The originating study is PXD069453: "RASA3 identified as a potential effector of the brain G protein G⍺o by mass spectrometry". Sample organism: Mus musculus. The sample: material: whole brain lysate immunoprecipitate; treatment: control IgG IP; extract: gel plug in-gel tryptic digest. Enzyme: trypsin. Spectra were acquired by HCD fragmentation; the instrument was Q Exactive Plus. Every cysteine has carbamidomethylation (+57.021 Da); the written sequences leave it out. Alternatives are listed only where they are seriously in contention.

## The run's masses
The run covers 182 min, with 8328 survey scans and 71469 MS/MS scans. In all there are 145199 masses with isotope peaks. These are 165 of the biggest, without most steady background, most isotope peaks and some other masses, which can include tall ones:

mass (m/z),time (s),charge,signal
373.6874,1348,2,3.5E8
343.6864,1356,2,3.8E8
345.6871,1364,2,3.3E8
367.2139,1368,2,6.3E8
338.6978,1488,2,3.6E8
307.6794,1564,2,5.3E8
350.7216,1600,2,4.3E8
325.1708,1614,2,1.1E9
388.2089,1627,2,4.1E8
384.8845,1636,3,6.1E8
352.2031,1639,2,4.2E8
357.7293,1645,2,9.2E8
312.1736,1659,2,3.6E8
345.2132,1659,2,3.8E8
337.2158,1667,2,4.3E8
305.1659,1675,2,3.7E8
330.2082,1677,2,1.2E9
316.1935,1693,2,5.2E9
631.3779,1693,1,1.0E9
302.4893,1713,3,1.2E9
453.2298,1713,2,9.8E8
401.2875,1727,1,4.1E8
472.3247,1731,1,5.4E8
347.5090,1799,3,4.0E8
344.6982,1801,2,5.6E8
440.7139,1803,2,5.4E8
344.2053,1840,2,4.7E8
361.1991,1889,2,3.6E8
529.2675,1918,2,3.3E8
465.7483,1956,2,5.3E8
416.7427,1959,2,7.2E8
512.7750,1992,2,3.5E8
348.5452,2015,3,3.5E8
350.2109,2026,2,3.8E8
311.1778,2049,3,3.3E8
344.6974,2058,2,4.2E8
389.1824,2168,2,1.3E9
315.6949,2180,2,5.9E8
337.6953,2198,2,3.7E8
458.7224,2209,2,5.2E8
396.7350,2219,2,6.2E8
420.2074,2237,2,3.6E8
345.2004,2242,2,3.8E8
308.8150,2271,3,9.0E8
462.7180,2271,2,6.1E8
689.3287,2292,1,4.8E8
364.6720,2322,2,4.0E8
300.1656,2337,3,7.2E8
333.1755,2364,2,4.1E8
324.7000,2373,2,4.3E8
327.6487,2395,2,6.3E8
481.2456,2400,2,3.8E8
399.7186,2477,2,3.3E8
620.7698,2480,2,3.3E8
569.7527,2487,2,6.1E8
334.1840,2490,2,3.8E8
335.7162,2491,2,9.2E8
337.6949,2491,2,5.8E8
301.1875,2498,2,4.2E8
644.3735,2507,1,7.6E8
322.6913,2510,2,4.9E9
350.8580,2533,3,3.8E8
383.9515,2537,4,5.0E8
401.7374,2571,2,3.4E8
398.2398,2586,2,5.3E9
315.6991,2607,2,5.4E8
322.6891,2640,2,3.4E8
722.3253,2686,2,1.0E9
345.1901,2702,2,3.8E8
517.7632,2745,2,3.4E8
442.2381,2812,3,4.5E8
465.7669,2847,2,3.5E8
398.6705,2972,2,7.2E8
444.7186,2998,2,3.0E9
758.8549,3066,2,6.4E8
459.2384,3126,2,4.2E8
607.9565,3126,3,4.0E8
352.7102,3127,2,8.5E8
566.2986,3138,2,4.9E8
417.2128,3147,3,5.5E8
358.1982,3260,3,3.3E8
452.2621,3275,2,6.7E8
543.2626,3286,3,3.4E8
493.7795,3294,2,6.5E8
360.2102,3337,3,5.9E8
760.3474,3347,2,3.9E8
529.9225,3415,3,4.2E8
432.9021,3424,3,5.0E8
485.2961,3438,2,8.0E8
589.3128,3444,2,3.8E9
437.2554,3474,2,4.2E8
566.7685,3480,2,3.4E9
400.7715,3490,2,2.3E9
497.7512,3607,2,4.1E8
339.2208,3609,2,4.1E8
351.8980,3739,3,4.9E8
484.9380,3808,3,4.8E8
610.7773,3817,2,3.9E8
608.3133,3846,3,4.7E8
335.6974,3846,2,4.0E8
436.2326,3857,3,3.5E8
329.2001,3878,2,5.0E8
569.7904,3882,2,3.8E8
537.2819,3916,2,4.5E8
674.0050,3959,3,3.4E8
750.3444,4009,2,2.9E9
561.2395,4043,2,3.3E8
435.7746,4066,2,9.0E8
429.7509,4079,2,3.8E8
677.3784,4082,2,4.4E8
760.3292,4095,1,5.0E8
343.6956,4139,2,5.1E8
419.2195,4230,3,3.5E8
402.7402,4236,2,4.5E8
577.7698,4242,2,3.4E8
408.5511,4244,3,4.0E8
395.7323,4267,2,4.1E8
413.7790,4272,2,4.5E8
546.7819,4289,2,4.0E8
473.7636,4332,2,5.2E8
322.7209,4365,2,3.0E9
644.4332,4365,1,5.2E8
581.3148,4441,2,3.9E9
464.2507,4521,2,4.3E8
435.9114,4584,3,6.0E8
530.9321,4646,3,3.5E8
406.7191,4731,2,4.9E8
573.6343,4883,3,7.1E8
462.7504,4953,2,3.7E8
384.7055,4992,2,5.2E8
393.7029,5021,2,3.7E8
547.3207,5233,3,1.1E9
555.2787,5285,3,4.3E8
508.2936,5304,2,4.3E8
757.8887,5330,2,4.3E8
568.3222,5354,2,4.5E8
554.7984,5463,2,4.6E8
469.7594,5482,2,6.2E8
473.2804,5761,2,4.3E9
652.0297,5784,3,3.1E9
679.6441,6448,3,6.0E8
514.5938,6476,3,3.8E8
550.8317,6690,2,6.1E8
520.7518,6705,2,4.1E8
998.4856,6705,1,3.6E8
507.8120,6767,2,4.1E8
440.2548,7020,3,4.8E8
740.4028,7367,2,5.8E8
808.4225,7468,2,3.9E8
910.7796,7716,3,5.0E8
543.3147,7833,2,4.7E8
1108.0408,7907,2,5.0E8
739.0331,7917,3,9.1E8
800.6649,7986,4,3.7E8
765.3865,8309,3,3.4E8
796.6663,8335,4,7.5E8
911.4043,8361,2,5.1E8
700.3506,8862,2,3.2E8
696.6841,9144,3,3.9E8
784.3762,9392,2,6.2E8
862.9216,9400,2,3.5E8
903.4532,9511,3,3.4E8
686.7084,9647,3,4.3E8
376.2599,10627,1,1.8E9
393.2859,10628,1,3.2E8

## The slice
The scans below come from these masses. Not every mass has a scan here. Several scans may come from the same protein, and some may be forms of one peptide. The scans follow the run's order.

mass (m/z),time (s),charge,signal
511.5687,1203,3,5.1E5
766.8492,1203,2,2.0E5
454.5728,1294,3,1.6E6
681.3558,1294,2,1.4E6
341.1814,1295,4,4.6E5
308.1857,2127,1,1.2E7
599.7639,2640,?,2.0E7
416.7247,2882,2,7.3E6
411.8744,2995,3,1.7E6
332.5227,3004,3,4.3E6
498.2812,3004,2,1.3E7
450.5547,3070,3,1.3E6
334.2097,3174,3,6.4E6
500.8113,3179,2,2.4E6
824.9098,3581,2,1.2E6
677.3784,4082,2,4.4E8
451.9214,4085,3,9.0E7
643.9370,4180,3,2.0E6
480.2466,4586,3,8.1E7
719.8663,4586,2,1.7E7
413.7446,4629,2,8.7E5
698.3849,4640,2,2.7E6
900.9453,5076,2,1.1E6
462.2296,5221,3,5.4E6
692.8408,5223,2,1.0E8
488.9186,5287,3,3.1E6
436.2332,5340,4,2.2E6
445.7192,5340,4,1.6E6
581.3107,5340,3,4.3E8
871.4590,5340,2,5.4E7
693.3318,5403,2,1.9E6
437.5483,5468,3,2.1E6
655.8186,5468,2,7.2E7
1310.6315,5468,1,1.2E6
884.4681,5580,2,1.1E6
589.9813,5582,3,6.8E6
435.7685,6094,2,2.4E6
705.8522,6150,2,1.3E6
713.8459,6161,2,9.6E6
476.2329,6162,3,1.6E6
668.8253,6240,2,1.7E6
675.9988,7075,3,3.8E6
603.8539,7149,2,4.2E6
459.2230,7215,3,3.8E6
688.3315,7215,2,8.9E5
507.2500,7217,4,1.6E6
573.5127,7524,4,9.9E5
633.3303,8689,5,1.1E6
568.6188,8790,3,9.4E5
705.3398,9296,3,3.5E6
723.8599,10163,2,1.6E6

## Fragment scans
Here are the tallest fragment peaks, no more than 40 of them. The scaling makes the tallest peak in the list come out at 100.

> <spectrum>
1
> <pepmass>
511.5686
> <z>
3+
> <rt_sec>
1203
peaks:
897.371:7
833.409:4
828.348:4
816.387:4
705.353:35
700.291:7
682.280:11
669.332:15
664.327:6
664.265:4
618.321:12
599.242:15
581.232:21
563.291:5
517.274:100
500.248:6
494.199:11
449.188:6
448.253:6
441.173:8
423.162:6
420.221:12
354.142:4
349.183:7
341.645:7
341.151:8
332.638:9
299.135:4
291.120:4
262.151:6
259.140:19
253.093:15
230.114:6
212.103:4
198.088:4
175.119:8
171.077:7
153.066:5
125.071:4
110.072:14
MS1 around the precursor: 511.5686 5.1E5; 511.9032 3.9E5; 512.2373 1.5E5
Match: HDTSASTQSTPASSR
Match confidence: high
Protein: Spectrin beta chain, non-erythrocytic 1 (Sptbn1, Q62261)
Assigned peaks:
517.274	y5
705.353	y7
581.232	b6-18
259.140	y5^2
253.093	b2
599.242	b6
110.072	immonium H
420.221	y4
618.321	y6
682.280	b7-18
494.199	b5-18
441.173	b4
175.119	y1
341.645	b7-18^2
897.371	b9-18
349.183	y3
700.291	b7
230.114	int(TQ)
423.162	b4-18
262.151	y2
500.248	y5-17
449.188	b9-18^2
828.348	b8
833.409	y8
212.103	int(TQ-18)
354.142	b3
816.387	y8-17
291.120	b6-18^2

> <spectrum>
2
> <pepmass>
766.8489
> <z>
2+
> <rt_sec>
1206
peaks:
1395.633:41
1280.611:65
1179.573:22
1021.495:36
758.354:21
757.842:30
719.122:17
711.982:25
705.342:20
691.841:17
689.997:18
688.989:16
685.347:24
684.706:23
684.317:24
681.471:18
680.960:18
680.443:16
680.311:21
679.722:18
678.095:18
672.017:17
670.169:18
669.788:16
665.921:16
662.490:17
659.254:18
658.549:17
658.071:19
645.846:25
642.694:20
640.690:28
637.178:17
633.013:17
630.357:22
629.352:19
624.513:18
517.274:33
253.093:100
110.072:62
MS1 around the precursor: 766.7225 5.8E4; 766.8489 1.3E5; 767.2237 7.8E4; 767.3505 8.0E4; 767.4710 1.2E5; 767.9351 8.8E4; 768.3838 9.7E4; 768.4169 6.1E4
Same neutral mass as scan 1, in a different charge state and at about the same time. Shared peaks include that scan's b2, y5 and y7.
Match: HDTSASTQSTPASSR
Match confidence: fairly high
Protein: Spectrin beta chain, non-erythrocytic 1 (Sptbn1, Q62261)
Assigned peaks:
253.093	b2
1280.611	y13
110.072	immonium H
1395.633	y14
1021.495	y10
517.274	y5
757.842	precursor-18^2
1179.573	y12
705.342	y7

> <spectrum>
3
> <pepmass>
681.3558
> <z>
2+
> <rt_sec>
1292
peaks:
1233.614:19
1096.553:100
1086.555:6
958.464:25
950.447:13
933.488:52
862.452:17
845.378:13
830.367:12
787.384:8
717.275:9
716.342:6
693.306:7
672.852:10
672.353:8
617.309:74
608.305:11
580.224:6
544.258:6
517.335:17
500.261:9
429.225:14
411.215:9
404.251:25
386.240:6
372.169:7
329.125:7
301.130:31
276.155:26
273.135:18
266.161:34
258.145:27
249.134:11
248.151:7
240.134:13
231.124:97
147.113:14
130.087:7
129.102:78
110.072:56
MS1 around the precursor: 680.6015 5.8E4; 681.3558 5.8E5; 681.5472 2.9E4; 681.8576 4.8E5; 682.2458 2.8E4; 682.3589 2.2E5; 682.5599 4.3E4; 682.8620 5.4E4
Match: KHYASEEIKEK
Match confidence: high
Protein: Spectrin beta chain, non-erythrocytic 1 (Sptbn1, Q62261)
Assigned peaks:
1096.553	y9
129.102	y1-18
617.309	y10^2
110.072	immonium H
933.488	y8
266.161	b2
301.130	int(HY)
258.145	y2-18
276.155	y2
958.464	b8
404.251	y3
1233.614	y10
273.135	int(HY-28)
862.452	y7
517.335	y4
429.225	b3
147.113	y1
845.378	b7
608.305	b10^2
249.134	b2-17
672.852	precursor-18^2 13C
411.215	b3-18
500.261	b4
672.353	precursor-18^2
130.087	y1-17
248.151	b2-18
372.169	int(HYA)
1086.555	b9
716.342	b6
386.240	y3-18

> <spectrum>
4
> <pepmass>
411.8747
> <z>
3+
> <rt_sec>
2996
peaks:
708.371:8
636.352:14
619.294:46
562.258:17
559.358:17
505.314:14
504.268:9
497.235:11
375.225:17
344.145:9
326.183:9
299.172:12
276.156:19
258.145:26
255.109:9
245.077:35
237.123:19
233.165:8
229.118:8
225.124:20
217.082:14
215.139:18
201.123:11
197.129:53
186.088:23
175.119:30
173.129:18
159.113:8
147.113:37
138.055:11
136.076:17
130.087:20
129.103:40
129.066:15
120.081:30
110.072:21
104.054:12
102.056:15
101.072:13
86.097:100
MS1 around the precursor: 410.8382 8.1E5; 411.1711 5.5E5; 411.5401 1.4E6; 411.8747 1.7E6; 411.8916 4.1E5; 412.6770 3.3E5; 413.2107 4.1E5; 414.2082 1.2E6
Match: EIGQSVDEVEK picked at isotope +1
Match confidence: high
Protein: Spectrin beta chain, non-erythrocytic 1 (Sptbn1, Q62261)
Assigned peaks:
86.097	immonium L/I
619.294	y5
129.103	y1-18
147.113	y1
245.077	int(DE)
258.145	y2-18
186.088	int(GQ)
225.124	b2-18
130.087	y1-17
276.156	y2
215.139	a2
375.225	y3
102.056	a1
217.082	int(DE-28)
101.072	immonium Q
299.172	int(IGQ)
497.235	b5-18
201.123	int(EV-28)
344.145	int(VDE)
504.268	y4
229.118	int(EV)

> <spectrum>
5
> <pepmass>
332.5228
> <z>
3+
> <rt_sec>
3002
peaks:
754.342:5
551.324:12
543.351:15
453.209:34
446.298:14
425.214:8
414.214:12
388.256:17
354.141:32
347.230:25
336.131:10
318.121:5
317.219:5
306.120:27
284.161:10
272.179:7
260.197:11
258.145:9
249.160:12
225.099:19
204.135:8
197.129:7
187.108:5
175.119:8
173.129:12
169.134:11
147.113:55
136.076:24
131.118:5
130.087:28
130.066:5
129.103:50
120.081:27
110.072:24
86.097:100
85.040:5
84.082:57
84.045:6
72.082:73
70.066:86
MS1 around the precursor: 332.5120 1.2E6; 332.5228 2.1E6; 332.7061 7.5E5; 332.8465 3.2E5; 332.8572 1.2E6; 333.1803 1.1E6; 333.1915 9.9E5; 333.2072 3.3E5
Match: HSEVPVSLK
Match confidence: high
Protein: Spectrin beta chain, non-erythrocytic 1 (Sptbn1, Q62261)
Assigned peaks:
86.097	immonium L/I
70.066	immonium P
72.082	immonium V
84.082	immonium K-17
147.113	y1
129.103	y1-18
453.209	b4
354.141	b3
130.087	y1-17
347.230	y3
110.072	immonium H
225.099	b2
543.351	y5
446.298	y4
169.134	int(VP-28)
260.197	y2
284.161	int(PVS)
336.131	b3-18
425.214	a4
272.179	y5^2
197.129	int(VP)
84.045	immonium E-18
187.108	int(VS)

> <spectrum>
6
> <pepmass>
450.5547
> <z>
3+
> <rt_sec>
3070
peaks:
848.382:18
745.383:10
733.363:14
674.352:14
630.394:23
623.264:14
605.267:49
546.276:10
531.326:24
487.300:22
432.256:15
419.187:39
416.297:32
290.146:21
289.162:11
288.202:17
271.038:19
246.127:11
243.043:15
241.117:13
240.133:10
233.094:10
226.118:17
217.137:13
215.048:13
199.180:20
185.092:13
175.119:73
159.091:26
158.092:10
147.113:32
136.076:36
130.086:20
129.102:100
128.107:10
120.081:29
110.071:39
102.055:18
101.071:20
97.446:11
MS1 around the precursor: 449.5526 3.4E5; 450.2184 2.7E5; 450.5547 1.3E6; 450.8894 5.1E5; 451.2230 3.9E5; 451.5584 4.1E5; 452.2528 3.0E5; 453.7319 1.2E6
Match: KEMIDKWEDR
Match confidence: high
Protein: Spectrin beta chain, non-erythrocytic 1 (Sptbn1, Q62261)
Assigned peaks:
175.119	y1
605.267	y4
419.187	y3
159.091	immonium W
290.146	y2
102.055	immonium E
848.382	y6
733.363	y5
241.117	b2-17
240.133	b2-18
158.092	y1-17

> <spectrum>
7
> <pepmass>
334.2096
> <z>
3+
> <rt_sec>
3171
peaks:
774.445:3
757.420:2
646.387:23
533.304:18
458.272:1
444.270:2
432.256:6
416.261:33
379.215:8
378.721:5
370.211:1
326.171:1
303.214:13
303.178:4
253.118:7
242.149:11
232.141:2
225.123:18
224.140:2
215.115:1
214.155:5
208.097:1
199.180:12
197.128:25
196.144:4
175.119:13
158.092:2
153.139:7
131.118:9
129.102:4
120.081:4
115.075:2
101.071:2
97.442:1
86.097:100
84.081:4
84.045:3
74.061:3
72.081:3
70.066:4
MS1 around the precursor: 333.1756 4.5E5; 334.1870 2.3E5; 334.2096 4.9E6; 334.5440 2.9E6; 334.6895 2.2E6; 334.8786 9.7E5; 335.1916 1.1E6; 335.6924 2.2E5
Match: LLQLTEKR
Match confidence: high
Protein: Spectrin beta chain, non-erythrocytic 1 (Sptbn1, Q62261)
Assigned peaks:
86.097	immonium L/I
646.387	y5
533.304	y4
175.119	y1
303.214	y2
199.180	a2
242.149	int(LQ)
379.215	y6-17^2
432.256	y3
378.721	y6-18^2
214.155	int(LQ-28)
84.081	immonium K-17
774.445	y6
84.045	immonium E-18
74.061	immonium T
101.071	immonium Q
158.092	y1-17
757.420	y6-17
444.270	y7^2

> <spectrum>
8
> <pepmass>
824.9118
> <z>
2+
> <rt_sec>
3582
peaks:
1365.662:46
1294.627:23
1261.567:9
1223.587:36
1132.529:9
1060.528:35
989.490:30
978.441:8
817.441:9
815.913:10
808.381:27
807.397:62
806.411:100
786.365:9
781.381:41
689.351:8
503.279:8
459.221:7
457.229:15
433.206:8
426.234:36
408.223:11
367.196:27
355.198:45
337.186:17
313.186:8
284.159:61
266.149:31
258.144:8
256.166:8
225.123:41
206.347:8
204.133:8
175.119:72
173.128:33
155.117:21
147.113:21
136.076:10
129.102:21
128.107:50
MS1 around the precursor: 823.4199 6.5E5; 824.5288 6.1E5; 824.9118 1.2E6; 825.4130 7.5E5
Match: (ac)-LQAAYAGDKADDIQK
Match confidence: medium
Protein: Spectrin beta chain, non-erythrocytic 1 (Sptbn1, Q62261), if the peptide is right
Assigned peaks:
284.159	b2
128.107	a1
1365.662	y13
355.198	b3
426.234	b4
1223.587	y11
1060.528	y10
266.149	b2-18
989.490	y9
1294.627	y12
147.113	y1
129.102	y1-18
337.186	b3-18
408.223	b4-18
136.076	immonium Y
815.913	precursor-18^2
817.441	y7
1261.567	b12
503.279	y4
689.351	y6
256.166	a2
258.144	y2-17

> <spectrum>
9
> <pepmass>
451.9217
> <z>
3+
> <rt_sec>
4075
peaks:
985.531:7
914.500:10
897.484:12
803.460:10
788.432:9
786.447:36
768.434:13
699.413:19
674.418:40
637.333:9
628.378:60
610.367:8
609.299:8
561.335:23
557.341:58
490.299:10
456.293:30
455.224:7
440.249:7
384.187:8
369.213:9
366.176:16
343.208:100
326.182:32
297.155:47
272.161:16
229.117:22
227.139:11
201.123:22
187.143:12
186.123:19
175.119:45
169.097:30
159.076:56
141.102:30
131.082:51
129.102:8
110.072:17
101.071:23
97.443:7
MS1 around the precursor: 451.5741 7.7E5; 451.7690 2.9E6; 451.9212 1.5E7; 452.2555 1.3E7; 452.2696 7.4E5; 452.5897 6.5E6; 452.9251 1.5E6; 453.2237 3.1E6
Match: SALPAQSAATLPAR
Match confidence: high
Protein: Spectrin beta chain, non-erythrocytic 1 (Sptbn1, Q62261)
Assigned peaks:
343.208	y3
628.378	y6
557.341	y5
159.076	b2
131.082	a2
297.155	int(PAQ)
175.119	y1
786.447	y8
326.182	y3-17
141.102	int(PA-28)
456.293	y4
169.097	int(PA)
101.071	immonium Q
699.413	y7
272.161	b3
768.434	y8-18
897.484	y9-17
914.500	y9
369.213	b4
637.333	b7-18
384.187	int(PAQS)
610.367	y6-18
440.249	b5
455.224	int(PAQSA)

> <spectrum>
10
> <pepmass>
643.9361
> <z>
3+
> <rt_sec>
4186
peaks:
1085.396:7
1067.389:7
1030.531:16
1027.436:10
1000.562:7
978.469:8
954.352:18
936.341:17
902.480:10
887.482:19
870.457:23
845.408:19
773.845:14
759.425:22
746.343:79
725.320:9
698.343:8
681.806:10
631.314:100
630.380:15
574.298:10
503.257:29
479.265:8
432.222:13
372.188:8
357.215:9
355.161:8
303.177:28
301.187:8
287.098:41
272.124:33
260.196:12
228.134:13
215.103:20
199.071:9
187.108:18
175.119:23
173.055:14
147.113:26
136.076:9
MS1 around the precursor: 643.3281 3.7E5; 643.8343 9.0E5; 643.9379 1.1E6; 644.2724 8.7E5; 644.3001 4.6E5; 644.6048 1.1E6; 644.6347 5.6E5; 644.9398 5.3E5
Match: M(ox)AGTMETSEMVN(deam)GAAEQR
Match confidence: low
Runners-up: MAGTM(ox)ETSEMVN(deam)GAAEQR (low)
Protein: Spectrin beta chain, non-erythrocytic 1 (Sptbn1, Q62261)
Assigned peaks (top candidate):
631.314	y6
746.343	y7
272.124	int(VN(deam)G)
503.257	y4
303.177	y2
175.119	y1
215.103	int(VN(deam))
845.408	y8
187.108	int(VN(deam)-28)
954.352	b9
936.341	b9-18
173.055	int(N(deam)G)
432.222	y3
574.298	y5
1085.396	b10
1067.389	b10-18

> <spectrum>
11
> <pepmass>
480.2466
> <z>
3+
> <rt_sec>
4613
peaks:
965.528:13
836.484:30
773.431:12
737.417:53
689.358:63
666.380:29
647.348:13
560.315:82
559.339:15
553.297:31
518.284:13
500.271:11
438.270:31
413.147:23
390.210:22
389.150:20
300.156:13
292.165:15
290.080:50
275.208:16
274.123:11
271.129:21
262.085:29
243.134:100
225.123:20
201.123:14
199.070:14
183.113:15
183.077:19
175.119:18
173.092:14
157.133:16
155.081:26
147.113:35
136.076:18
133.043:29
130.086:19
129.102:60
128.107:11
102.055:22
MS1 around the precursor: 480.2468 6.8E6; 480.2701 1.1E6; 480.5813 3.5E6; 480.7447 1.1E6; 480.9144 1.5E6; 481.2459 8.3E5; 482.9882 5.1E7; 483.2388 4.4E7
Match: EAICEVALDYKK
Match confidence: high
Protein: Spectrin beta chain, non-erythrocytic 1 (Sptbn1, Q62261)
Assigned peaks:
129.102	y1-18
737.417	y6
147.113	y1
438.270	y3
553.297	y4
836.484	y7
133.043	immonium C(cam)
666.380	y5
102.055	a1
389.150	int(CEV)
130.086	y1-17
183.077	b2-18
136.076	immonium Y
275.208	y2
173.092	a2
300.156	int(EVA)
965.528	y8

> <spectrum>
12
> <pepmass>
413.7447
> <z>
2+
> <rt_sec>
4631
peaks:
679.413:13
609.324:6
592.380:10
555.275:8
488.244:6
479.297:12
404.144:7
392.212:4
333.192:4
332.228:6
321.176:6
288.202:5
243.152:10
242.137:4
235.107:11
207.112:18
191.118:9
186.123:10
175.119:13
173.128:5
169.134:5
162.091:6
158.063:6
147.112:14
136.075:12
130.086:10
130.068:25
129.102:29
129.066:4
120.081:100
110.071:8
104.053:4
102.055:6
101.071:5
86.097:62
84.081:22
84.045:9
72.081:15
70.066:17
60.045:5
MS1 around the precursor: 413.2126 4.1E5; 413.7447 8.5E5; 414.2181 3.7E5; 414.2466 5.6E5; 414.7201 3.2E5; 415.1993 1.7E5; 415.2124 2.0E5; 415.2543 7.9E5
Match: FSLFGKK
Match confidence: high
Protein: Spectrin beta chain, non-erythrocytic 1 (Sptbn1, Q62261)
Assigned peaks:
120.081	immonium F
86.097	immonium L/I
129.102	y1-18
84.081	immonium K-17
207.112	a2
147.112	y1
679.413	y6
479.297	y4
235.107	b2
130.086	y1-17
186.123	int(GK)
592.380	y5
332.228	y3
60.045	immonium S
333.192	int(FGK)

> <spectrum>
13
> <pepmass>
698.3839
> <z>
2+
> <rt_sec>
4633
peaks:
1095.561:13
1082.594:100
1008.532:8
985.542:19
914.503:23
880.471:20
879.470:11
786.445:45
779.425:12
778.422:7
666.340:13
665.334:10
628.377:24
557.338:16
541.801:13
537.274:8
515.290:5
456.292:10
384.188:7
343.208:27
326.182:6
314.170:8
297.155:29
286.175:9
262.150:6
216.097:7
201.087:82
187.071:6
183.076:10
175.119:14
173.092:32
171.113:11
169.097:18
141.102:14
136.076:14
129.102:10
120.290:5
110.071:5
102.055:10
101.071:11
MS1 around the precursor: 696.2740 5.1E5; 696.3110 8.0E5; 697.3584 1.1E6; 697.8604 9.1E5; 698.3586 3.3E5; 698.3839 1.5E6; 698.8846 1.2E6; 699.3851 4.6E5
Compared with scan 9, the neutral mass is about 42.01 Da heavier. Shared peaks include that scan's y1, y3, y4, y5, y6, y8 and y9. Shifted by that mass: that scan's b2 to 201.087, b3 to 314.170.
Match: (ac)-SALPAQSAATLPAR
Match confidence: fairly high
Protein: Spectrin beta chain, non-erythrocytic 1 (Sptbn1, Q62261)
Assigned peaks:
1082.594	y11
201.087	b2
786.445	y8
173.092	a2
297.155	int(PAQ)
343.208	y3
628.377	y6
914.503	y9
985.542	y10
169.097	int(PA)
557.338	y5
175.119	y1
141.102	int(PA-28)
541.801	y11^2
101.071	immonium Q
183.076	b2-18
102.055	a1
456.292	y4
286.175	a3
314.170	b3
384.188	int(PAQS)
216.097	int(QS)
326.182	y3-17

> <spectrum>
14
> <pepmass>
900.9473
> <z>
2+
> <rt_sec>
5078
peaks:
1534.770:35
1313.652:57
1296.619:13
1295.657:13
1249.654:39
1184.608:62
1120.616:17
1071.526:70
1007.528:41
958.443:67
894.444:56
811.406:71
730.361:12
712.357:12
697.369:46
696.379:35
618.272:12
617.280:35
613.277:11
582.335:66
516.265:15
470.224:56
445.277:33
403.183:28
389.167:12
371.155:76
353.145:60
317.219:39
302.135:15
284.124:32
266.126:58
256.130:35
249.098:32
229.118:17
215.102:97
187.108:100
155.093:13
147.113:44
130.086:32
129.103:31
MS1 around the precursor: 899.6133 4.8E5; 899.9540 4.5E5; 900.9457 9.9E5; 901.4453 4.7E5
Match: DVSSVELLM(ox)N(deam)NHQGIK
Match confidence: medium
Runners-up: DVSSVELLM(ox)NN(deam)HQGIK (very low)
Protein: Spectrin beta chain, non-erythrocytic 1 (Sptbn1, Q62261)
Assigned peaks (top candidate):
187.108	a2
215.102	b2
371.155	b4-18
811.406	y7
1071.526	y9
958.443	y8
582.335	y5
1184.608	y10
266.126	int(HQ)
1313.652	y11
470.224	b5-18
894.444	y8-64
147.113	y1
1007.528	y9-64
1249.654	y11-64
317.219	y3
696.379	y6
617.280	b6
445.277	y4
130.086	y1-17
284.124	b3-18
129.103	y1-18
403.183	int(SSVE)
1120.616	y10-64
229.118	int(VE)
302.135	b3
1296.619	y11-17
389.167	b4
712.357	b7-18
730.361	b7

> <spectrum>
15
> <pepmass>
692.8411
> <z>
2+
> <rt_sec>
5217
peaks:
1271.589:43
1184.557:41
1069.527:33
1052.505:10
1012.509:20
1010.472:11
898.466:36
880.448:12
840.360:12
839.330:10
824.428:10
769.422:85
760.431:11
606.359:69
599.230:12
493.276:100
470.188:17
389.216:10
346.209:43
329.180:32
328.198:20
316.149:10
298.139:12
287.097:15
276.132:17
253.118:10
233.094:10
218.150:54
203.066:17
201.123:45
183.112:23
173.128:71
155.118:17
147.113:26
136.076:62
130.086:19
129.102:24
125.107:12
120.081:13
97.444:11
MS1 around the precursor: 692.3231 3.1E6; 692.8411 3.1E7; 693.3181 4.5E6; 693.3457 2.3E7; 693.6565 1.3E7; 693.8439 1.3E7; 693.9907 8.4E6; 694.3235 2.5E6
Match: LSDGNEYLFQAK
Match confidence: high
Protein: Spectrin beta chain, non-erythrocytic 1 (Sptbn1, Q62261)
Assigned peaks:
493.276	y4
769.422	y6
173.128	a2
606.359	y5
136.076	immonium Y
218.150	y2
201.123	b2
346.209	y3
1271.589	y11
1184.557	y10
898.466	y7
1069.527	y9
329.180	y3-17
147.113	y1
129.102	y1-18
183.112	b2-18
1012.509	y8
328.198	y3-18
130.086	y1-17
276.132	int(FQ)
203.066	int(SD)
470.188	b5-17
287.097	int(DGN)
120.081	immonium F
298.139	b3-18
599.230	b6-17
880.448	y7-18
389.216	int(LFQ)
316.149	b3
1052.505	y9-17

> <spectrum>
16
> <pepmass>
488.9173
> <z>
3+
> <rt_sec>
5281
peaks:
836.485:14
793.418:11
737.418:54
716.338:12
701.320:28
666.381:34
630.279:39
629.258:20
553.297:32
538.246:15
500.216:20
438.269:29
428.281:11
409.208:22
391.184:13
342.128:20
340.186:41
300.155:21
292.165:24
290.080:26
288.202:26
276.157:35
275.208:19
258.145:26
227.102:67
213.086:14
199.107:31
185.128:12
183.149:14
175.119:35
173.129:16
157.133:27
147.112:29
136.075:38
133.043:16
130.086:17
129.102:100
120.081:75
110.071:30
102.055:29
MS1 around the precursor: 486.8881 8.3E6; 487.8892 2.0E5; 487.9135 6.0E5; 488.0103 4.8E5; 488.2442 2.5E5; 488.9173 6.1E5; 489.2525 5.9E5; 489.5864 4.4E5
Compared with scan 11, the neutral mass is about 26.01 Da heavier. Recurring here: scan 11's y1, y2, y3, y4, y5, y6 and y7.
Match: (+26)-EAICEVALDYKK
Match confidence: fairly high
Protein: Spectrin beta chain, non-erythrocytic 1 (Sptbn1, Q62261)
Assigned peaks:
129.102	y1-18
227.102	b2
737.418	y6
340.186	b3
136.075	immonium Y
666.381	y5
553.297	y4
199.107	a2
438.269	y3
147.112	y1
102.055	immonium E
300.155	int(EVA)
500.216	b4
629.258	b5
275.208	y2
130.086	y1-17
133.043	immonium C(cam)
836.485	y7

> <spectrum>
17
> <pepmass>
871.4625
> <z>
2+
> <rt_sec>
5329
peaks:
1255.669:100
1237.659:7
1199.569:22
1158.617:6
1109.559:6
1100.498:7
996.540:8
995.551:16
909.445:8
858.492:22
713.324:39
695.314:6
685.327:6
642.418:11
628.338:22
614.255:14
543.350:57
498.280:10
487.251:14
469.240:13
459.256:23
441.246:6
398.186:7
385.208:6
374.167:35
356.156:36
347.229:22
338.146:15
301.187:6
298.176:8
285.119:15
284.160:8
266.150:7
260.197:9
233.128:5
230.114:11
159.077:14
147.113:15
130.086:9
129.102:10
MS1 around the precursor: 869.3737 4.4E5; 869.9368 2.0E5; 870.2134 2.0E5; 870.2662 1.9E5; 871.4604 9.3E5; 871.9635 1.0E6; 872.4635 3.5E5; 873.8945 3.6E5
Relative to scan 5, this peptide measures about 746.36 Da heavier. Recurring here: scan 5's y1, y2, y3 and y5. Shifted by that mass: scan 5's b3 to 1100.498 (b11 here), b4 to 1199.569 (b12 here).
Match: SAASGIPYHSEVPVSLK
Match confidence: high
Protein: Spectrin beta chain, non-erythrocytic 1 (Sptbn1, Q62261)
Assigned peaks:
1255.669	y11
543.350	y5
713.324	int(PYHSEV)
356.156	b5-18
374.167	b5
459.256	a6
1199.569	b12
628.338	y11^2
858.492	y8
347.229	y3
995.551	y9
147.113	y1
487.251	b6
159.077	b2
614.255	int(PYHSE)
469.240	b6-18
642.418	y6
230.114	b3
498.280	y9^2
129.102	y1-18
130.086	y1-17
260.197	y2
284.160	int(PVS)
1100.498	b11
398.186	int(PYH)
266.150	int(PVS-18)
1237.659	y11-18
1158.617	y10

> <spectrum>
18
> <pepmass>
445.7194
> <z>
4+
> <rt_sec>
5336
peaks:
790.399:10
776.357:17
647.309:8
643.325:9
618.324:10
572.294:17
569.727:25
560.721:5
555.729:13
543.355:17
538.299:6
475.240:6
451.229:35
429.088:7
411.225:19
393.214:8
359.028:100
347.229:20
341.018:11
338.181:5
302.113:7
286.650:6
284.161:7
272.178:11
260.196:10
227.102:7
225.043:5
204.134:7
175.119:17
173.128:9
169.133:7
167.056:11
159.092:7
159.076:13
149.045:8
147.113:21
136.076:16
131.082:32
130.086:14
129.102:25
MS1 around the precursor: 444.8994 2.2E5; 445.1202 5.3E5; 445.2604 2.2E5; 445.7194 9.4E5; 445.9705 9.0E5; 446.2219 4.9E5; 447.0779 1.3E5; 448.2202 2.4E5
Match: SAASGIPYHSEVPVSLK + a calcium ion in place of two protons (+37.947 Da) (site open)
Match confidence: low
Protein: Spectrin beta chain, non-erythrocytic 1 (Sptbn1, Q62261), if the peptide is right
Assigned peaks:
131.082	a2
129.102	y1-18
569.727	b11^2
147.113	y1
347.229	y3
543.355	y5
136.076	immonium Y
130.086	y1-17
159.076	b2
272.178	y5^2
260.196	y2
647.309	y11^2
284.161	int(PVS)
560.721	b11-18^2

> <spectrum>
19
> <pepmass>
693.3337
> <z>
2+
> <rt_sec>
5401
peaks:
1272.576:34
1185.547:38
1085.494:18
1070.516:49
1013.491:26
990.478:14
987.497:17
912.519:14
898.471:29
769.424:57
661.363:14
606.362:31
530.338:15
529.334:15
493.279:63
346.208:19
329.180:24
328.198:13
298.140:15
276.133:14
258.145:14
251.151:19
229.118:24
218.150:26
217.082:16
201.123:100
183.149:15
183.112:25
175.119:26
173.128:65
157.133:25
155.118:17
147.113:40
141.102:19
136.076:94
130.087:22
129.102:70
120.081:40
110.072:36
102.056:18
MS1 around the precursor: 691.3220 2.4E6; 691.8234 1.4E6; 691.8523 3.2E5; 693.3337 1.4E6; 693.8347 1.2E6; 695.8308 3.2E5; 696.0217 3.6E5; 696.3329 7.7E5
Compared with scan 15, the neutral mass is about 0.99 Da heavier. The peaks in common include that scan's b2, y1, y2, y3, y4, y5, y6 and y7. Shifted by that mass: that scan's y8 to 1013.491, y9 to 1070.516, y10 to 1185.547, y11 to 1272.576.
Match: LSDGN(deam)EYLFQAK
Match confidence: high
Protein: Spectrin beta chain, non-erythrocytic 1 (Sptbn1, Q62261)
Assigned peaks:
201.123	b2
136.076	immonium Y
129.102	y1-18
173.128	a2
493.279	y4
769.424	y6
1070.516	y9
147.113	y1
120.081	immonium F
1185.547	y10
1272.576	y11
606.362	y5
898.471	y7
1013.491	y8
218.150	y2
183.112	b2-18
329.180	y3-17
130.087	y1-17
346.208	y3
102.056	immonium E
298.140	b3-18
276.133	int(FQ)
328.198	y3-18

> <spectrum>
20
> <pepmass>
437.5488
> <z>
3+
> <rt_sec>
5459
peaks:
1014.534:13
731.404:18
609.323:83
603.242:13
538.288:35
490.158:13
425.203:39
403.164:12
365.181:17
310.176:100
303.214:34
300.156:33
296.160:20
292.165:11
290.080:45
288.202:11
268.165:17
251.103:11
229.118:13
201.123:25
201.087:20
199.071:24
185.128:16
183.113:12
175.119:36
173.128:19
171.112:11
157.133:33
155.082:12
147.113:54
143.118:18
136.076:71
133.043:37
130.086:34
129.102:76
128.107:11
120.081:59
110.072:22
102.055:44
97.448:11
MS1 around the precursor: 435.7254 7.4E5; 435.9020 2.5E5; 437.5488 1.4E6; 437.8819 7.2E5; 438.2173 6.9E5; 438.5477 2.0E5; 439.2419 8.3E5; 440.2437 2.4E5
Relative to scan 11, the neutral mass is about 128.09 Da lighter. Shared peaks include scan 11's y1. Shifted by that mass: that scan's y3 to 310.176 (y2 here), y4 to 425.203 (y3 here), y5 to 538.288 (y4 here), y6 to 609.323 (y5 here).
Match: EAICEVALDYK
Match confidence: high
Protein: Spectrin beta chain, non-erythrocytic 1 (Sptbn1, Q62261)
Assigned peaks:
310.176	y2
609.323	y5
129.102	y1-18
136.076	immonium Y
147.113	y1
290.080	int(CE)
102.055	a1
425.203	y3
133.043	immonium C(cam)
538.288	y4
130.086	y1-17
157.133	int(AI-28)
300.156	int(EVA)
201.123	int(EV-28)
201.087	b2
296.160	b3-18
143.118	int(VA-28)
185.128	int(AI)
229.118	int(EV)
603.242	b5
403.164	int(ICE)
292.165	y2-18
171.112	int(VA)

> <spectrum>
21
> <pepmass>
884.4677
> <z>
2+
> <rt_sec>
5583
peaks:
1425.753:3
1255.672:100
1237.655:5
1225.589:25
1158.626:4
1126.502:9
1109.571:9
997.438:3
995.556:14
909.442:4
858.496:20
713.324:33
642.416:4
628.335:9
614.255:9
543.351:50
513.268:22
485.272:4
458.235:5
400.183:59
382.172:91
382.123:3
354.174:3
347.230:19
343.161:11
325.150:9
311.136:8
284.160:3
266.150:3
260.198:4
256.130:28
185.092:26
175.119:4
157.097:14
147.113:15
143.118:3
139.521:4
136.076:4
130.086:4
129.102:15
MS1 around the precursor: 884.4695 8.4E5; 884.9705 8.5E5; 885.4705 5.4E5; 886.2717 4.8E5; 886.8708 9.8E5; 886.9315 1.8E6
Compared with scan 17, the neutral mass is about 26.01 Da heavier. The peaks in common include scan 17's y3, y5, y6, y8, y9, y10, y11 and y11^2. Moved by the same mass: scan 17's b2 to 185.092, b3 to 256.130, b5 to 400.183, b6 to 513.268, b12 to 1225.589.
Match: (+26)-SAASGIPYHSEVPVSLK
Match confidence: fairly high
Protein: Spectrin beta chain, non-erythrocytic 1 (Sptbn1, Q62261)
Assigned peaks:
1255.672	y11
382.172	b5-18
400.183	b5
543.351	y5
713.324	int(PYHSEV)
256.130	b3
185.092	b2
1225.589	b12
513.268	b6
858.496	y8
347.230	y3
147.113	y1
129.102	y1-18
157.097	a2
995.556	y9
343.161	b4
614.255	int(PYHSE)
628.335	y11^2
325.150	b4-18
1237.655	y11-18
485.272	a6
642.416	y6
1158.626	y10
136.076	immonium Y
130.086	y1-17
260.198	y2
284.160	int(PVS)
266.150	int(PVS-18)

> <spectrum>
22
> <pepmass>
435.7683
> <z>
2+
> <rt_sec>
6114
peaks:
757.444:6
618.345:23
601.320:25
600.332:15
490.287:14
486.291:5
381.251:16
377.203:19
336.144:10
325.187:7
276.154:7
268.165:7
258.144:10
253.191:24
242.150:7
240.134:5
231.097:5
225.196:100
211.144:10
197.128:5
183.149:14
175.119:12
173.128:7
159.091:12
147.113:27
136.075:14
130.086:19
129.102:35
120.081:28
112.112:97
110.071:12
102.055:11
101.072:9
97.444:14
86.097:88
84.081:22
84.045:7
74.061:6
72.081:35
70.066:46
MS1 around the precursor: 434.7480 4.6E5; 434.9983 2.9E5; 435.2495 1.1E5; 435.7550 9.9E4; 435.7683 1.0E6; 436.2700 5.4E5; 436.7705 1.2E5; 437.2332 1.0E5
Match: (+26)-LLQLTEK
Match confidence: medium
Protein: Spectrin beta chain, non-erythrocytic 1 (Sptbn1, Q62261), if the peptide is right
Assigned peaks:
225.196	a2
112.112	a1
86.097	immonium L/I
129.102	y1-18
147.113	y1
601.320	y5-17
253.191	b2
618.345	y5
84.081	immonium K-17
377.203	y3
130.086	y1-17
381.251	b3
600.332	y5-18
490.287	y4
102.055	immonium E
258.144	y2-18
101.072	immonium Q
242.150	int(LQ)
276.154	y2
84.045	immonium E-18
74.061	immonium T
231.097	int(TE)

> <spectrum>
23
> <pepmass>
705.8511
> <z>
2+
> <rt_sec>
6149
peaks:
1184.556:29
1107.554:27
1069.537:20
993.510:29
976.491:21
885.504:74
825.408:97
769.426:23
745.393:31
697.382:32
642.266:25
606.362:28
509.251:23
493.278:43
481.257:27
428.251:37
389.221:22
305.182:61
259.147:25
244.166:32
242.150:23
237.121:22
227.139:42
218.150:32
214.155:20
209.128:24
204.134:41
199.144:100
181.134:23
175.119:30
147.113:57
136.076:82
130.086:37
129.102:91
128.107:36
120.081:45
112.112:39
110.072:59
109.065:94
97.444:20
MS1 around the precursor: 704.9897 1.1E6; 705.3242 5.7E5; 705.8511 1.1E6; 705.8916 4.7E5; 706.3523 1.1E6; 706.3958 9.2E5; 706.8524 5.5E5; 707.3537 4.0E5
Relative to scan 15, the neutral mass is about 26.02 Da heavier. The peaks in common include that scan's y1, y2, y4, y5, y6, y9 and y10. Moved by the same mass: that scan's b2 to 227.139.
Match: (+26)-LSDGNEYLFQAK
Match confidence: fairly high
Protein: Spectrin beta chain, non-erythrocytic 1 (Sptbn1, Q62261)
Assigned peaks:
199.144	a2
129.102	y1-18
136.076	immonium Y
147.113	y1
120.081	immonium F
493.278	y4
227.139	b2
112.112	a1
130.086	y1-17
218.150	y2
1184.556	y10
606.362	y5
642.266	b6
209.128	b2-18
769.426	y6
389.221	int(LFQ)
1069.537	y9

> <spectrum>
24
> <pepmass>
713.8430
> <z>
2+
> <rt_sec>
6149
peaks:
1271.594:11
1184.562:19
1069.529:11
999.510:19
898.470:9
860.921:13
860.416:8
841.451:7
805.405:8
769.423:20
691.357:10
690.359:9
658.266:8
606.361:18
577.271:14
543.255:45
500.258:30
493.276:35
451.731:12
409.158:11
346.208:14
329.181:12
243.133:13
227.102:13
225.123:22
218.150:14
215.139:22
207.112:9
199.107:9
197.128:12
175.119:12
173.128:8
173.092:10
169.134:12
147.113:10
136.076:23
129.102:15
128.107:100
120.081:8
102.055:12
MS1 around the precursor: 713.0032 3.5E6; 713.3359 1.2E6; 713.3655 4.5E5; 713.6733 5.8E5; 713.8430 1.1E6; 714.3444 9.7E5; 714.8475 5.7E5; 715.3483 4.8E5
Against scan 15, the neutral mass is about 42.00 Da heavier. Shared peaks include scan 15's y3, y4, y5, y6, y7, y9, y10 and y11. Moved by the same mass: scan 15's b2 to 243.133.
Match: (ac)-LSDGNEYLFQAK
Match confidence: fairly high
Protein: Spectrin beta chain, non-erythrocytic 1 (Sptbn1, Q62261)
Assigned peaks:
128.107	a1
493.276	y4
136.076	immonium Y
215.139	a2
225.123	b2-18
769.423	y6
1184.562	y10
606.361	y5
129.102	y1-18
218.150	y2
346.208	y3
243.133	b2
329.181	y3-17
102.055	immonium E
1069.529	y9
1271.594	y11
147.113	y1
898.470	y7
658.266	b6
120.081	immonium F

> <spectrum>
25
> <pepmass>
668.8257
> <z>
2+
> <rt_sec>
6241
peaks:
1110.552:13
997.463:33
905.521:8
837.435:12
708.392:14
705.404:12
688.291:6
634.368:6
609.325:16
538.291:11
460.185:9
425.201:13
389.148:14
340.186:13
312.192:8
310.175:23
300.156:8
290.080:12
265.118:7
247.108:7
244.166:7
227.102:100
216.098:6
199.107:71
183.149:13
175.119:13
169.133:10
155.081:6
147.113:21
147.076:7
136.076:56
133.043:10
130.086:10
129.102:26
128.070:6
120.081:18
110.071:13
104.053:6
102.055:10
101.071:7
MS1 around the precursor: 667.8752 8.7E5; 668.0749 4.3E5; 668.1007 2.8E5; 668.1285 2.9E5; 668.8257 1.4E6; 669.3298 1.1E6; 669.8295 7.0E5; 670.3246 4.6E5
Relative to scan 20, this peptide measures about 26.01 Da heavier. Shared peaks include scan 20's y1, y2, y3, y4 and y5. Shifted by that mass: scan 20's b2 to 227.102.
Match: (+26)-EAICEVALDYK
Match confidence: fairly high
Protein: Spectrin beta chain, non-erythrocytic 1 (Sptbn1, Q62261)
Assigned peaks:
227.102	b2
199.107	a2
136.076	immonium Y
997.463	y8
129.102	y1-18
310.175	y2
147.113	y1
609.325	y5
708.392	y6
389.148	int(CEV)
425.201	y3
340.186	b3
1110.552	y9
837.435	y7
290.080	int(CE)
538.291	y4
102.055	immonium E
133.043	immonium C(cam)
130.086	y1-17
460.185	int(CEVA)
300.156	int(EVA)
312.192	a3
128.070	a1

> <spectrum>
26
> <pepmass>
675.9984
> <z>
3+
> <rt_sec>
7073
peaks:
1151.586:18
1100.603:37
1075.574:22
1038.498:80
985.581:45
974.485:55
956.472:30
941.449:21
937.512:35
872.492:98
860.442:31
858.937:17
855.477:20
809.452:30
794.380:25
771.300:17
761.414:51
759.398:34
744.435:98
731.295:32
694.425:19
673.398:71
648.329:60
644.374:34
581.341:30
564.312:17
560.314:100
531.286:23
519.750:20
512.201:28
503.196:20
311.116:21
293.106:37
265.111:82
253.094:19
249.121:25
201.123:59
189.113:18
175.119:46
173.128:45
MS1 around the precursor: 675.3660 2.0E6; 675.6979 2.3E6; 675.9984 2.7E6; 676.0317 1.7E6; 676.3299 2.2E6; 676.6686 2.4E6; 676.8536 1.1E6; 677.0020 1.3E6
Match: (ac)-MHTTFEHDIQALGTQVR
Match confidence: medium
Protein: Spectrin beta chain, non-erythrocytic 1 (Sptbn1, Q62261), if the peptide is right
Assigned peaks:
560.314	y5
872.492	y8
744.435	y7
673.398	y6
175.119	y1
985.581	y9
293.106	b2-18
1100.603	y10
512.201	b8-18^2
311.116	b2

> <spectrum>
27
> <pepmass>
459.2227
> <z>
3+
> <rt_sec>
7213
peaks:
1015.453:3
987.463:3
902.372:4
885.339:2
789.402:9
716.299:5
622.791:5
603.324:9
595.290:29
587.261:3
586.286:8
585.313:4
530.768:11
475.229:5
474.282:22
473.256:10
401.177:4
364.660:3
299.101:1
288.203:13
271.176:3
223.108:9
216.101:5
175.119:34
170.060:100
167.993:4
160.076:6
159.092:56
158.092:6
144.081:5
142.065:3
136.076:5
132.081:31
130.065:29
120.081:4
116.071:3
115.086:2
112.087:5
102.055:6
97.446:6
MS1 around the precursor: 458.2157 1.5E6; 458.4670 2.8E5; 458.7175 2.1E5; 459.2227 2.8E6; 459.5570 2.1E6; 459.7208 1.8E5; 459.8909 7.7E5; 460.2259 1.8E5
Match: WEDRWEWLR
Match confidence: high
Protein: Spectrin beta chain, non-erythrocytic 1 (Sptbn1, Q62261)
Assigned peaks:
159.092	immonium W
175.119	y1
595.290	y8^2
474.282	y3
288.203	y2
530.768	y7^2
473.256	y6^2
603.324	y4
789.402	y5
586.286	y8-18^2
158.092	y1-17
102.055	immonium E
112.087	immonium R-17
902.372	b6
585.313	y4-18
401.177	int(EDR)
271.176	y2-17
587.261	b4

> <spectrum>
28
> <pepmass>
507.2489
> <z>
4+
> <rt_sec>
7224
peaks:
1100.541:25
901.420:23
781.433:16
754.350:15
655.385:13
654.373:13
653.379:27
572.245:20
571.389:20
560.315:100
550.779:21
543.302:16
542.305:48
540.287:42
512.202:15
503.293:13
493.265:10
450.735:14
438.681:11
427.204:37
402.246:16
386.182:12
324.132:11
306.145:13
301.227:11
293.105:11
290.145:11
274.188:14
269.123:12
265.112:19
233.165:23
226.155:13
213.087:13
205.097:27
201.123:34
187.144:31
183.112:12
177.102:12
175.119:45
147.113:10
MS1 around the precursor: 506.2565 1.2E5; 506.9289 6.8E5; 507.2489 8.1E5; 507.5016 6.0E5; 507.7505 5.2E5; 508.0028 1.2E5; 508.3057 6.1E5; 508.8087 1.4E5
Match: (ac)-MHTTFEHDIQALGTQVR
Match confidence: low
Protein: Spectrin beta chain, non-erythrocytic 1 (Sptbn1, Q62261), if the peptide is right
Assigned peaks:
560.315	y5
542.305	y5-18
175.119	y1
402.246	y3
512.202	b8-18^2
274.188	y2
655.385	y6-18
503.293	y4
293.105	b2-18

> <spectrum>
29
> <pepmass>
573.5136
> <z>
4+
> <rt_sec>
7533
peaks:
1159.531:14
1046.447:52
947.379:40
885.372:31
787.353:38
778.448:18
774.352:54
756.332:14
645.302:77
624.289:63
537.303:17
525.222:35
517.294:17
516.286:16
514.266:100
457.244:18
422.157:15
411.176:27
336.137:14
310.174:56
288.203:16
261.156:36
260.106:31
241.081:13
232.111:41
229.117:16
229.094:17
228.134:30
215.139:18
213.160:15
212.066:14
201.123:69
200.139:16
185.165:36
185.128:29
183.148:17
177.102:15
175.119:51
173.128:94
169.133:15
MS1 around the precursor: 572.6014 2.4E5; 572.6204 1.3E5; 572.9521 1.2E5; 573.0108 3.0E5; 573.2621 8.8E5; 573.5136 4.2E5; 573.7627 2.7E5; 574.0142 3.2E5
Match: SWHNVYCVINNQEMGFYK picked at isotope +2
Match confidence: high
Protein: Spectrin beta chain, non-erythrocytic 1 (Sptbn1, Q62261)
Assigned peaks:
514.266	y4
645.302	y5
624.289	b5
310.174	y2
774.352	y6
1046.447	b8
232.111	int(CV-28)
947.379	b7
787.353	b6
185.165	int(VI-28)
525.222	b4
260.106	int(CV)
885.372	y7-17
228.134	int(IN)
411.176	b3
457.244	y3
229.094	int(NN)
200.139	int(IN-28)
213.160	int(VI)
1159.531	b9
756.332	y6-18
336.137	int(MGF)

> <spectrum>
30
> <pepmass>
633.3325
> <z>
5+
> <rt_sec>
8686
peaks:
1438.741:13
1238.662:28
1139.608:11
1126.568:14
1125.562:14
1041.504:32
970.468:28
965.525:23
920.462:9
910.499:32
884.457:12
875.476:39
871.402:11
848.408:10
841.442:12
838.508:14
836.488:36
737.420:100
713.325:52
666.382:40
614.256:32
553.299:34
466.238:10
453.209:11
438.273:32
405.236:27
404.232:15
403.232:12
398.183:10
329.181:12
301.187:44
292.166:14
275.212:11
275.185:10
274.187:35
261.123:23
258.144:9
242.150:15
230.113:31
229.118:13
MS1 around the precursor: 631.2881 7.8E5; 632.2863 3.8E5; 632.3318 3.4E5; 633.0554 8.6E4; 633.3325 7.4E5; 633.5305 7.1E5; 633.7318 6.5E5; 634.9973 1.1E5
Match: SAASGIPYHSEVPVSLKEAICEVALDYKK picked at isotope +1
Match confidence: fairly high
Protein: Spectrin beta chain, non-erythrocytic 1 (Sptbn1, Q62261)
Assigned peaks:
737.420	y6
713.325	int(PYHSEV)
666.382	y5
836.488	y7
553.299	y4
614.256	int(PYHSE)
438.273	y3
230.113	b3
1238.662	y10
965.525	y8
1126.568	y9 13C
1125.562	y9
1438.741	y12
329.181	int(KEA)
1139.608	y20^2
453.209	int(HSEV)
275.212	y2
398.183	int(PYH)
258.144	int(SGI)

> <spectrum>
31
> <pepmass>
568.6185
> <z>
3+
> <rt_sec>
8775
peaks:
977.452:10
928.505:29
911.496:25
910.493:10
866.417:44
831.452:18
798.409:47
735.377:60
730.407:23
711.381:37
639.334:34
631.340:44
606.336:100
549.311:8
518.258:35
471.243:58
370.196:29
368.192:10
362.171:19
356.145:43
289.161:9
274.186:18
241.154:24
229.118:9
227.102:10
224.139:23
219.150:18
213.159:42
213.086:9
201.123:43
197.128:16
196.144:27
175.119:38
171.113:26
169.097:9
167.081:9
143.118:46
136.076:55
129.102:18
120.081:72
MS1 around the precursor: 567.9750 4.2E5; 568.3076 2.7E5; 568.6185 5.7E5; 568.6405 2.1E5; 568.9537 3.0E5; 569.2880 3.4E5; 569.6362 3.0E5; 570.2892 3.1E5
Match: (+26)-TLETPAAQMEGFLNR
Match confidence: fairly high
Protein: Spectrin beta chain, non-erythrocytic 1 (Sptbn1, Q62261)
Assigned peaks:
606.336	y5
120.081	immonium F
735.377	y6
471.243	b4
866.417	y7
213.159	a2
175.119	y1
639.334	b6
370.196	b3
241.154	b2
368.192	y6^2
977.452	y8-17
169.097	int(PA)
289.161	y2
549.311	y4

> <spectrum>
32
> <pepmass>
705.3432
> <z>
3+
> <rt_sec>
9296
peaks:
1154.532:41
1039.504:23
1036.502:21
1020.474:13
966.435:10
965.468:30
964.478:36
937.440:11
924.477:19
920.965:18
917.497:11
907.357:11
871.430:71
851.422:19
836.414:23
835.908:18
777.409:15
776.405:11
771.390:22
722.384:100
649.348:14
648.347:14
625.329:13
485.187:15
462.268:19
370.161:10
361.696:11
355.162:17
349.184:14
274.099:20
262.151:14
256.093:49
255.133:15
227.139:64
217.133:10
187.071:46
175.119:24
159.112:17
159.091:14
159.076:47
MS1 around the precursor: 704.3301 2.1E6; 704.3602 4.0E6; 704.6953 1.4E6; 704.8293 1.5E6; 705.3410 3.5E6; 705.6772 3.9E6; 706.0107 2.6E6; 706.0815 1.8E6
Match: DASVAEAWLLGQEPYLSSR + a sodium ion in place of a proton (+21.982 Da) (site open)
Match confidence: fairly high
Protein: Spectrin beta chain, non-erythrocytic 1 (Sptbn1, Q62261)
Assigned peaks:
722.384	y6
871.430	y15^2
256.093	b3-18
159.076	a2
187.071	b2
964.478	y17^2
175.119	y1
836.414	y14^2 13C
1036.502	y9
274.099	b3
462.268	y4
851.422	y7
920.965	y16^2
835.908	y14^2
355.162	b4-18
159.091	immonium W
262.151	y2
349.184	y3
625.329	y5
361.696	y6^2

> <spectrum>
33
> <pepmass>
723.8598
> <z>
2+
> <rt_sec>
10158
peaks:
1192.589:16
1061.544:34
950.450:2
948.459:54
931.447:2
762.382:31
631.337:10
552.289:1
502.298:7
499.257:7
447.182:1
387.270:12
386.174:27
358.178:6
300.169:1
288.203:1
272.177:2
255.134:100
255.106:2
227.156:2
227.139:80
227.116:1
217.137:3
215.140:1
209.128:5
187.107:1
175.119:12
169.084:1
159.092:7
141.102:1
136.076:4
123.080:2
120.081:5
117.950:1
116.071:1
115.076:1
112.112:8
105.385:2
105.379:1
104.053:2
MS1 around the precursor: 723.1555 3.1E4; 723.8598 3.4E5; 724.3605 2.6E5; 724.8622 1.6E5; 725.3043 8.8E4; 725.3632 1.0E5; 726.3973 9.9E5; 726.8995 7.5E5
Match: (+26)-DLMLWMEDVIR
Match confidence: fairly high
Protein: Spectrin beta chain, non-erythrocytic 1 (Sptbn1, Q62261)
Assigned peaks:
255.134	b2
227.139	a2
948.459	y7
1061.544	y8
762.382	y6
386.174	b3
1192.589	y9
387.270	y3
175.119	y1
631.337	y5
502.298	y4
159.092	immonium W
499.257	b4
358.178	a3
104.053	immonium M
272.177	int(LW-28)
300.169	int(LW)
288.203	y2

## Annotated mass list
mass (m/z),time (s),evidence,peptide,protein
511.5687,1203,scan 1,HDTSASTQSTPASSR,Sptbn1
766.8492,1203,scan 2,HDTSASTQSTPASSR,Sptbn1
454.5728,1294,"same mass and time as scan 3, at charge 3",KHYASEEIKEK,Sptbn1
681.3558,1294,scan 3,KHYASEEIKEK,Sptbn1
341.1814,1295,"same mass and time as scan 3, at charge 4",KHYASEEIKEK,Sptbn1
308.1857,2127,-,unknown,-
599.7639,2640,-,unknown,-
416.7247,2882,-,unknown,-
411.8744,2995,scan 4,EIGQSVDEVEK picked at isotope +1,Sptbn1
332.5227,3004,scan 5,HSEVPVSLK,Sptbn1
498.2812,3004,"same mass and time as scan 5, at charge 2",HSEVPVSLK,Sptbn1
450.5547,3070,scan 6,KEMIDKWEDR,Sptbn1
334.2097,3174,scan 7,LLQLTEKR,Sptbn1
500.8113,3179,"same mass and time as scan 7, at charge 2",LLQLTEKR,Sptbn1
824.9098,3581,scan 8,(ac)-LQAAYAGDKADDIQK (uncertain),"Sptbn1, if the peptide is right"
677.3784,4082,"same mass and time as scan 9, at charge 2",SALPAQSAATLPAR,Sptbn1
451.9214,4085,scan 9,SALPAQSAATLPAR,Sptbn1
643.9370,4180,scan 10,M(ox)AGTMETSEMVN(deam)GAAEQR (site uncertain),Sptbn1
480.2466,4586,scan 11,EAICEVALDYKK,Sptbn1
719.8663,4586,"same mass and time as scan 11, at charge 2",EAICEVALDYKK,Sptbn1
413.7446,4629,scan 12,FSLFGKK,Sptbn1
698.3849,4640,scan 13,(ac)-SALPAQSAATLPAR,Sptbn1
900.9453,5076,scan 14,DVSSVELLM(ox)N(deam)NHQGIK (site uncertain),Sptbn1
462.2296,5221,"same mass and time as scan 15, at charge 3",LSDGNEYLFQAK,Sptbn1
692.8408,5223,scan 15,LSDGNEYLFQAK,Sptbn1
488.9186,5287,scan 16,(+26)-EAICEVALDYKK,Sptbn1
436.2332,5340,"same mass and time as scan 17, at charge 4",SAASGIPYHSEVPVSLK,Sptbn1
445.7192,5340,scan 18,SAASGIPYHSEVPVSLK with a calcium ion in place of two protons (+37.947 Da) (unlocalised) (only a guess),"Sptbn1, if the peptide is right"
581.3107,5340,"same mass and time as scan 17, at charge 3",SAASGIPYHSEVPVSLK,Sptbn1
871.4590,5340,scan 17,SAASGIPYHSEVPVSLK,Sptbn1
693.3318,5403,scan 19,LSDGN(deam)EYLFQAK,Sptbn1
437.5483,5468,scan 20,EAICEVALDYK,Sptbn1
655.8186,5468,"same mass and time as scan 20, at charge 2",EAICEVALDYK,Sptbn1
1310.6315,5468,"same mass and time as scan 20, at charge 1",EAICEVALDYK,Sptbn1
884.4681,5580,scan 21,(+26)-SAASGIPYHSEVPVSLK,Sptbn1
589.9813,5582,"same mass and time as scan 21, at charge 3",(+26)-SAASGIPYHSEVPVSLK,Sptbn1
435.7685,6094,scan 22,(+26)-LLQLTEK (uncertain),"Sptbn1, if the peptide is right"
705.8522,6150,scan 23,(+26)-LSDGNEYLFQAK,Sptbn1
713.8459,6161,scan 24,(ac)-LSDGNEYLFQAK,Sptbn1
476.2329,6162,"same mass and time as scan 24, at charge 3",(ac)-LSDGNEYLFQAK,Sptbn1
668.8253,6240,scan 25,(+26)-EAICEVALDYK,Sptbn1
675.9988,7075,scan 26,(ac)-MHTTFEHDIQALGTQVR (uncertain),"Sptbn1, if the peptide is right"
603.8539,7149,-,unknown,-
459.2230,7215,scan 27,WEDRWEWLR,Sptbn1
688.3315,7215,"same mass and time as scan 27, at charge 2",WEDRWEWLR,Sptbn1
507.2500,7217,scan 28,(ac)-MHTTFEHDIQALGTQVR (only a guess),"Sptbn1, if the peptide is right"
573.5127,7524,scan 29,SWHNVYCVINNQEMGFYK picked at isotope +2,Sptbn1
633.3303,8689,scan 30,SAASGIPYHSEVPVSLKEAICEVALDYKK picked at isotope +1,Sptbn1
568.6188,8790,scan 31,(+26)-TLETPAAQMEGFLNR,Sptbn1
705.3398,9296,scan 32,DASVAEAWLLGQEPYLSSR with a sodium ion in place of a proton (+21.982 Da) (unlocalised),Sptbn1
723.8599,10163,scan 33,(+26)-DLMLWMEDVIR,Sptbn1

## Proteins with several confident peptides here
- Scans 1, 2, 3, 4, 5, 6, 7, 9, 10, 11, 12, 13, 14, 15, 16, 17, 19, 20, 21, 23, 24, 25, 27, 29, 30, 31, 32 and 33: 20 peptides of Spectrin beta chain, non-erythrocytic 1 (Sptbn1, Q62261). These scans cover residues 1922-1932, 1942-1957, 1981-2014, 2025-2054, 2140-2157, 2177-2205, 2220-2237, 2241-2269, 2278-2289, 2310-2324 and 2356-2362 of its 2363 residues. Scans 8, 18, 22, 26 and 28 may belong here too.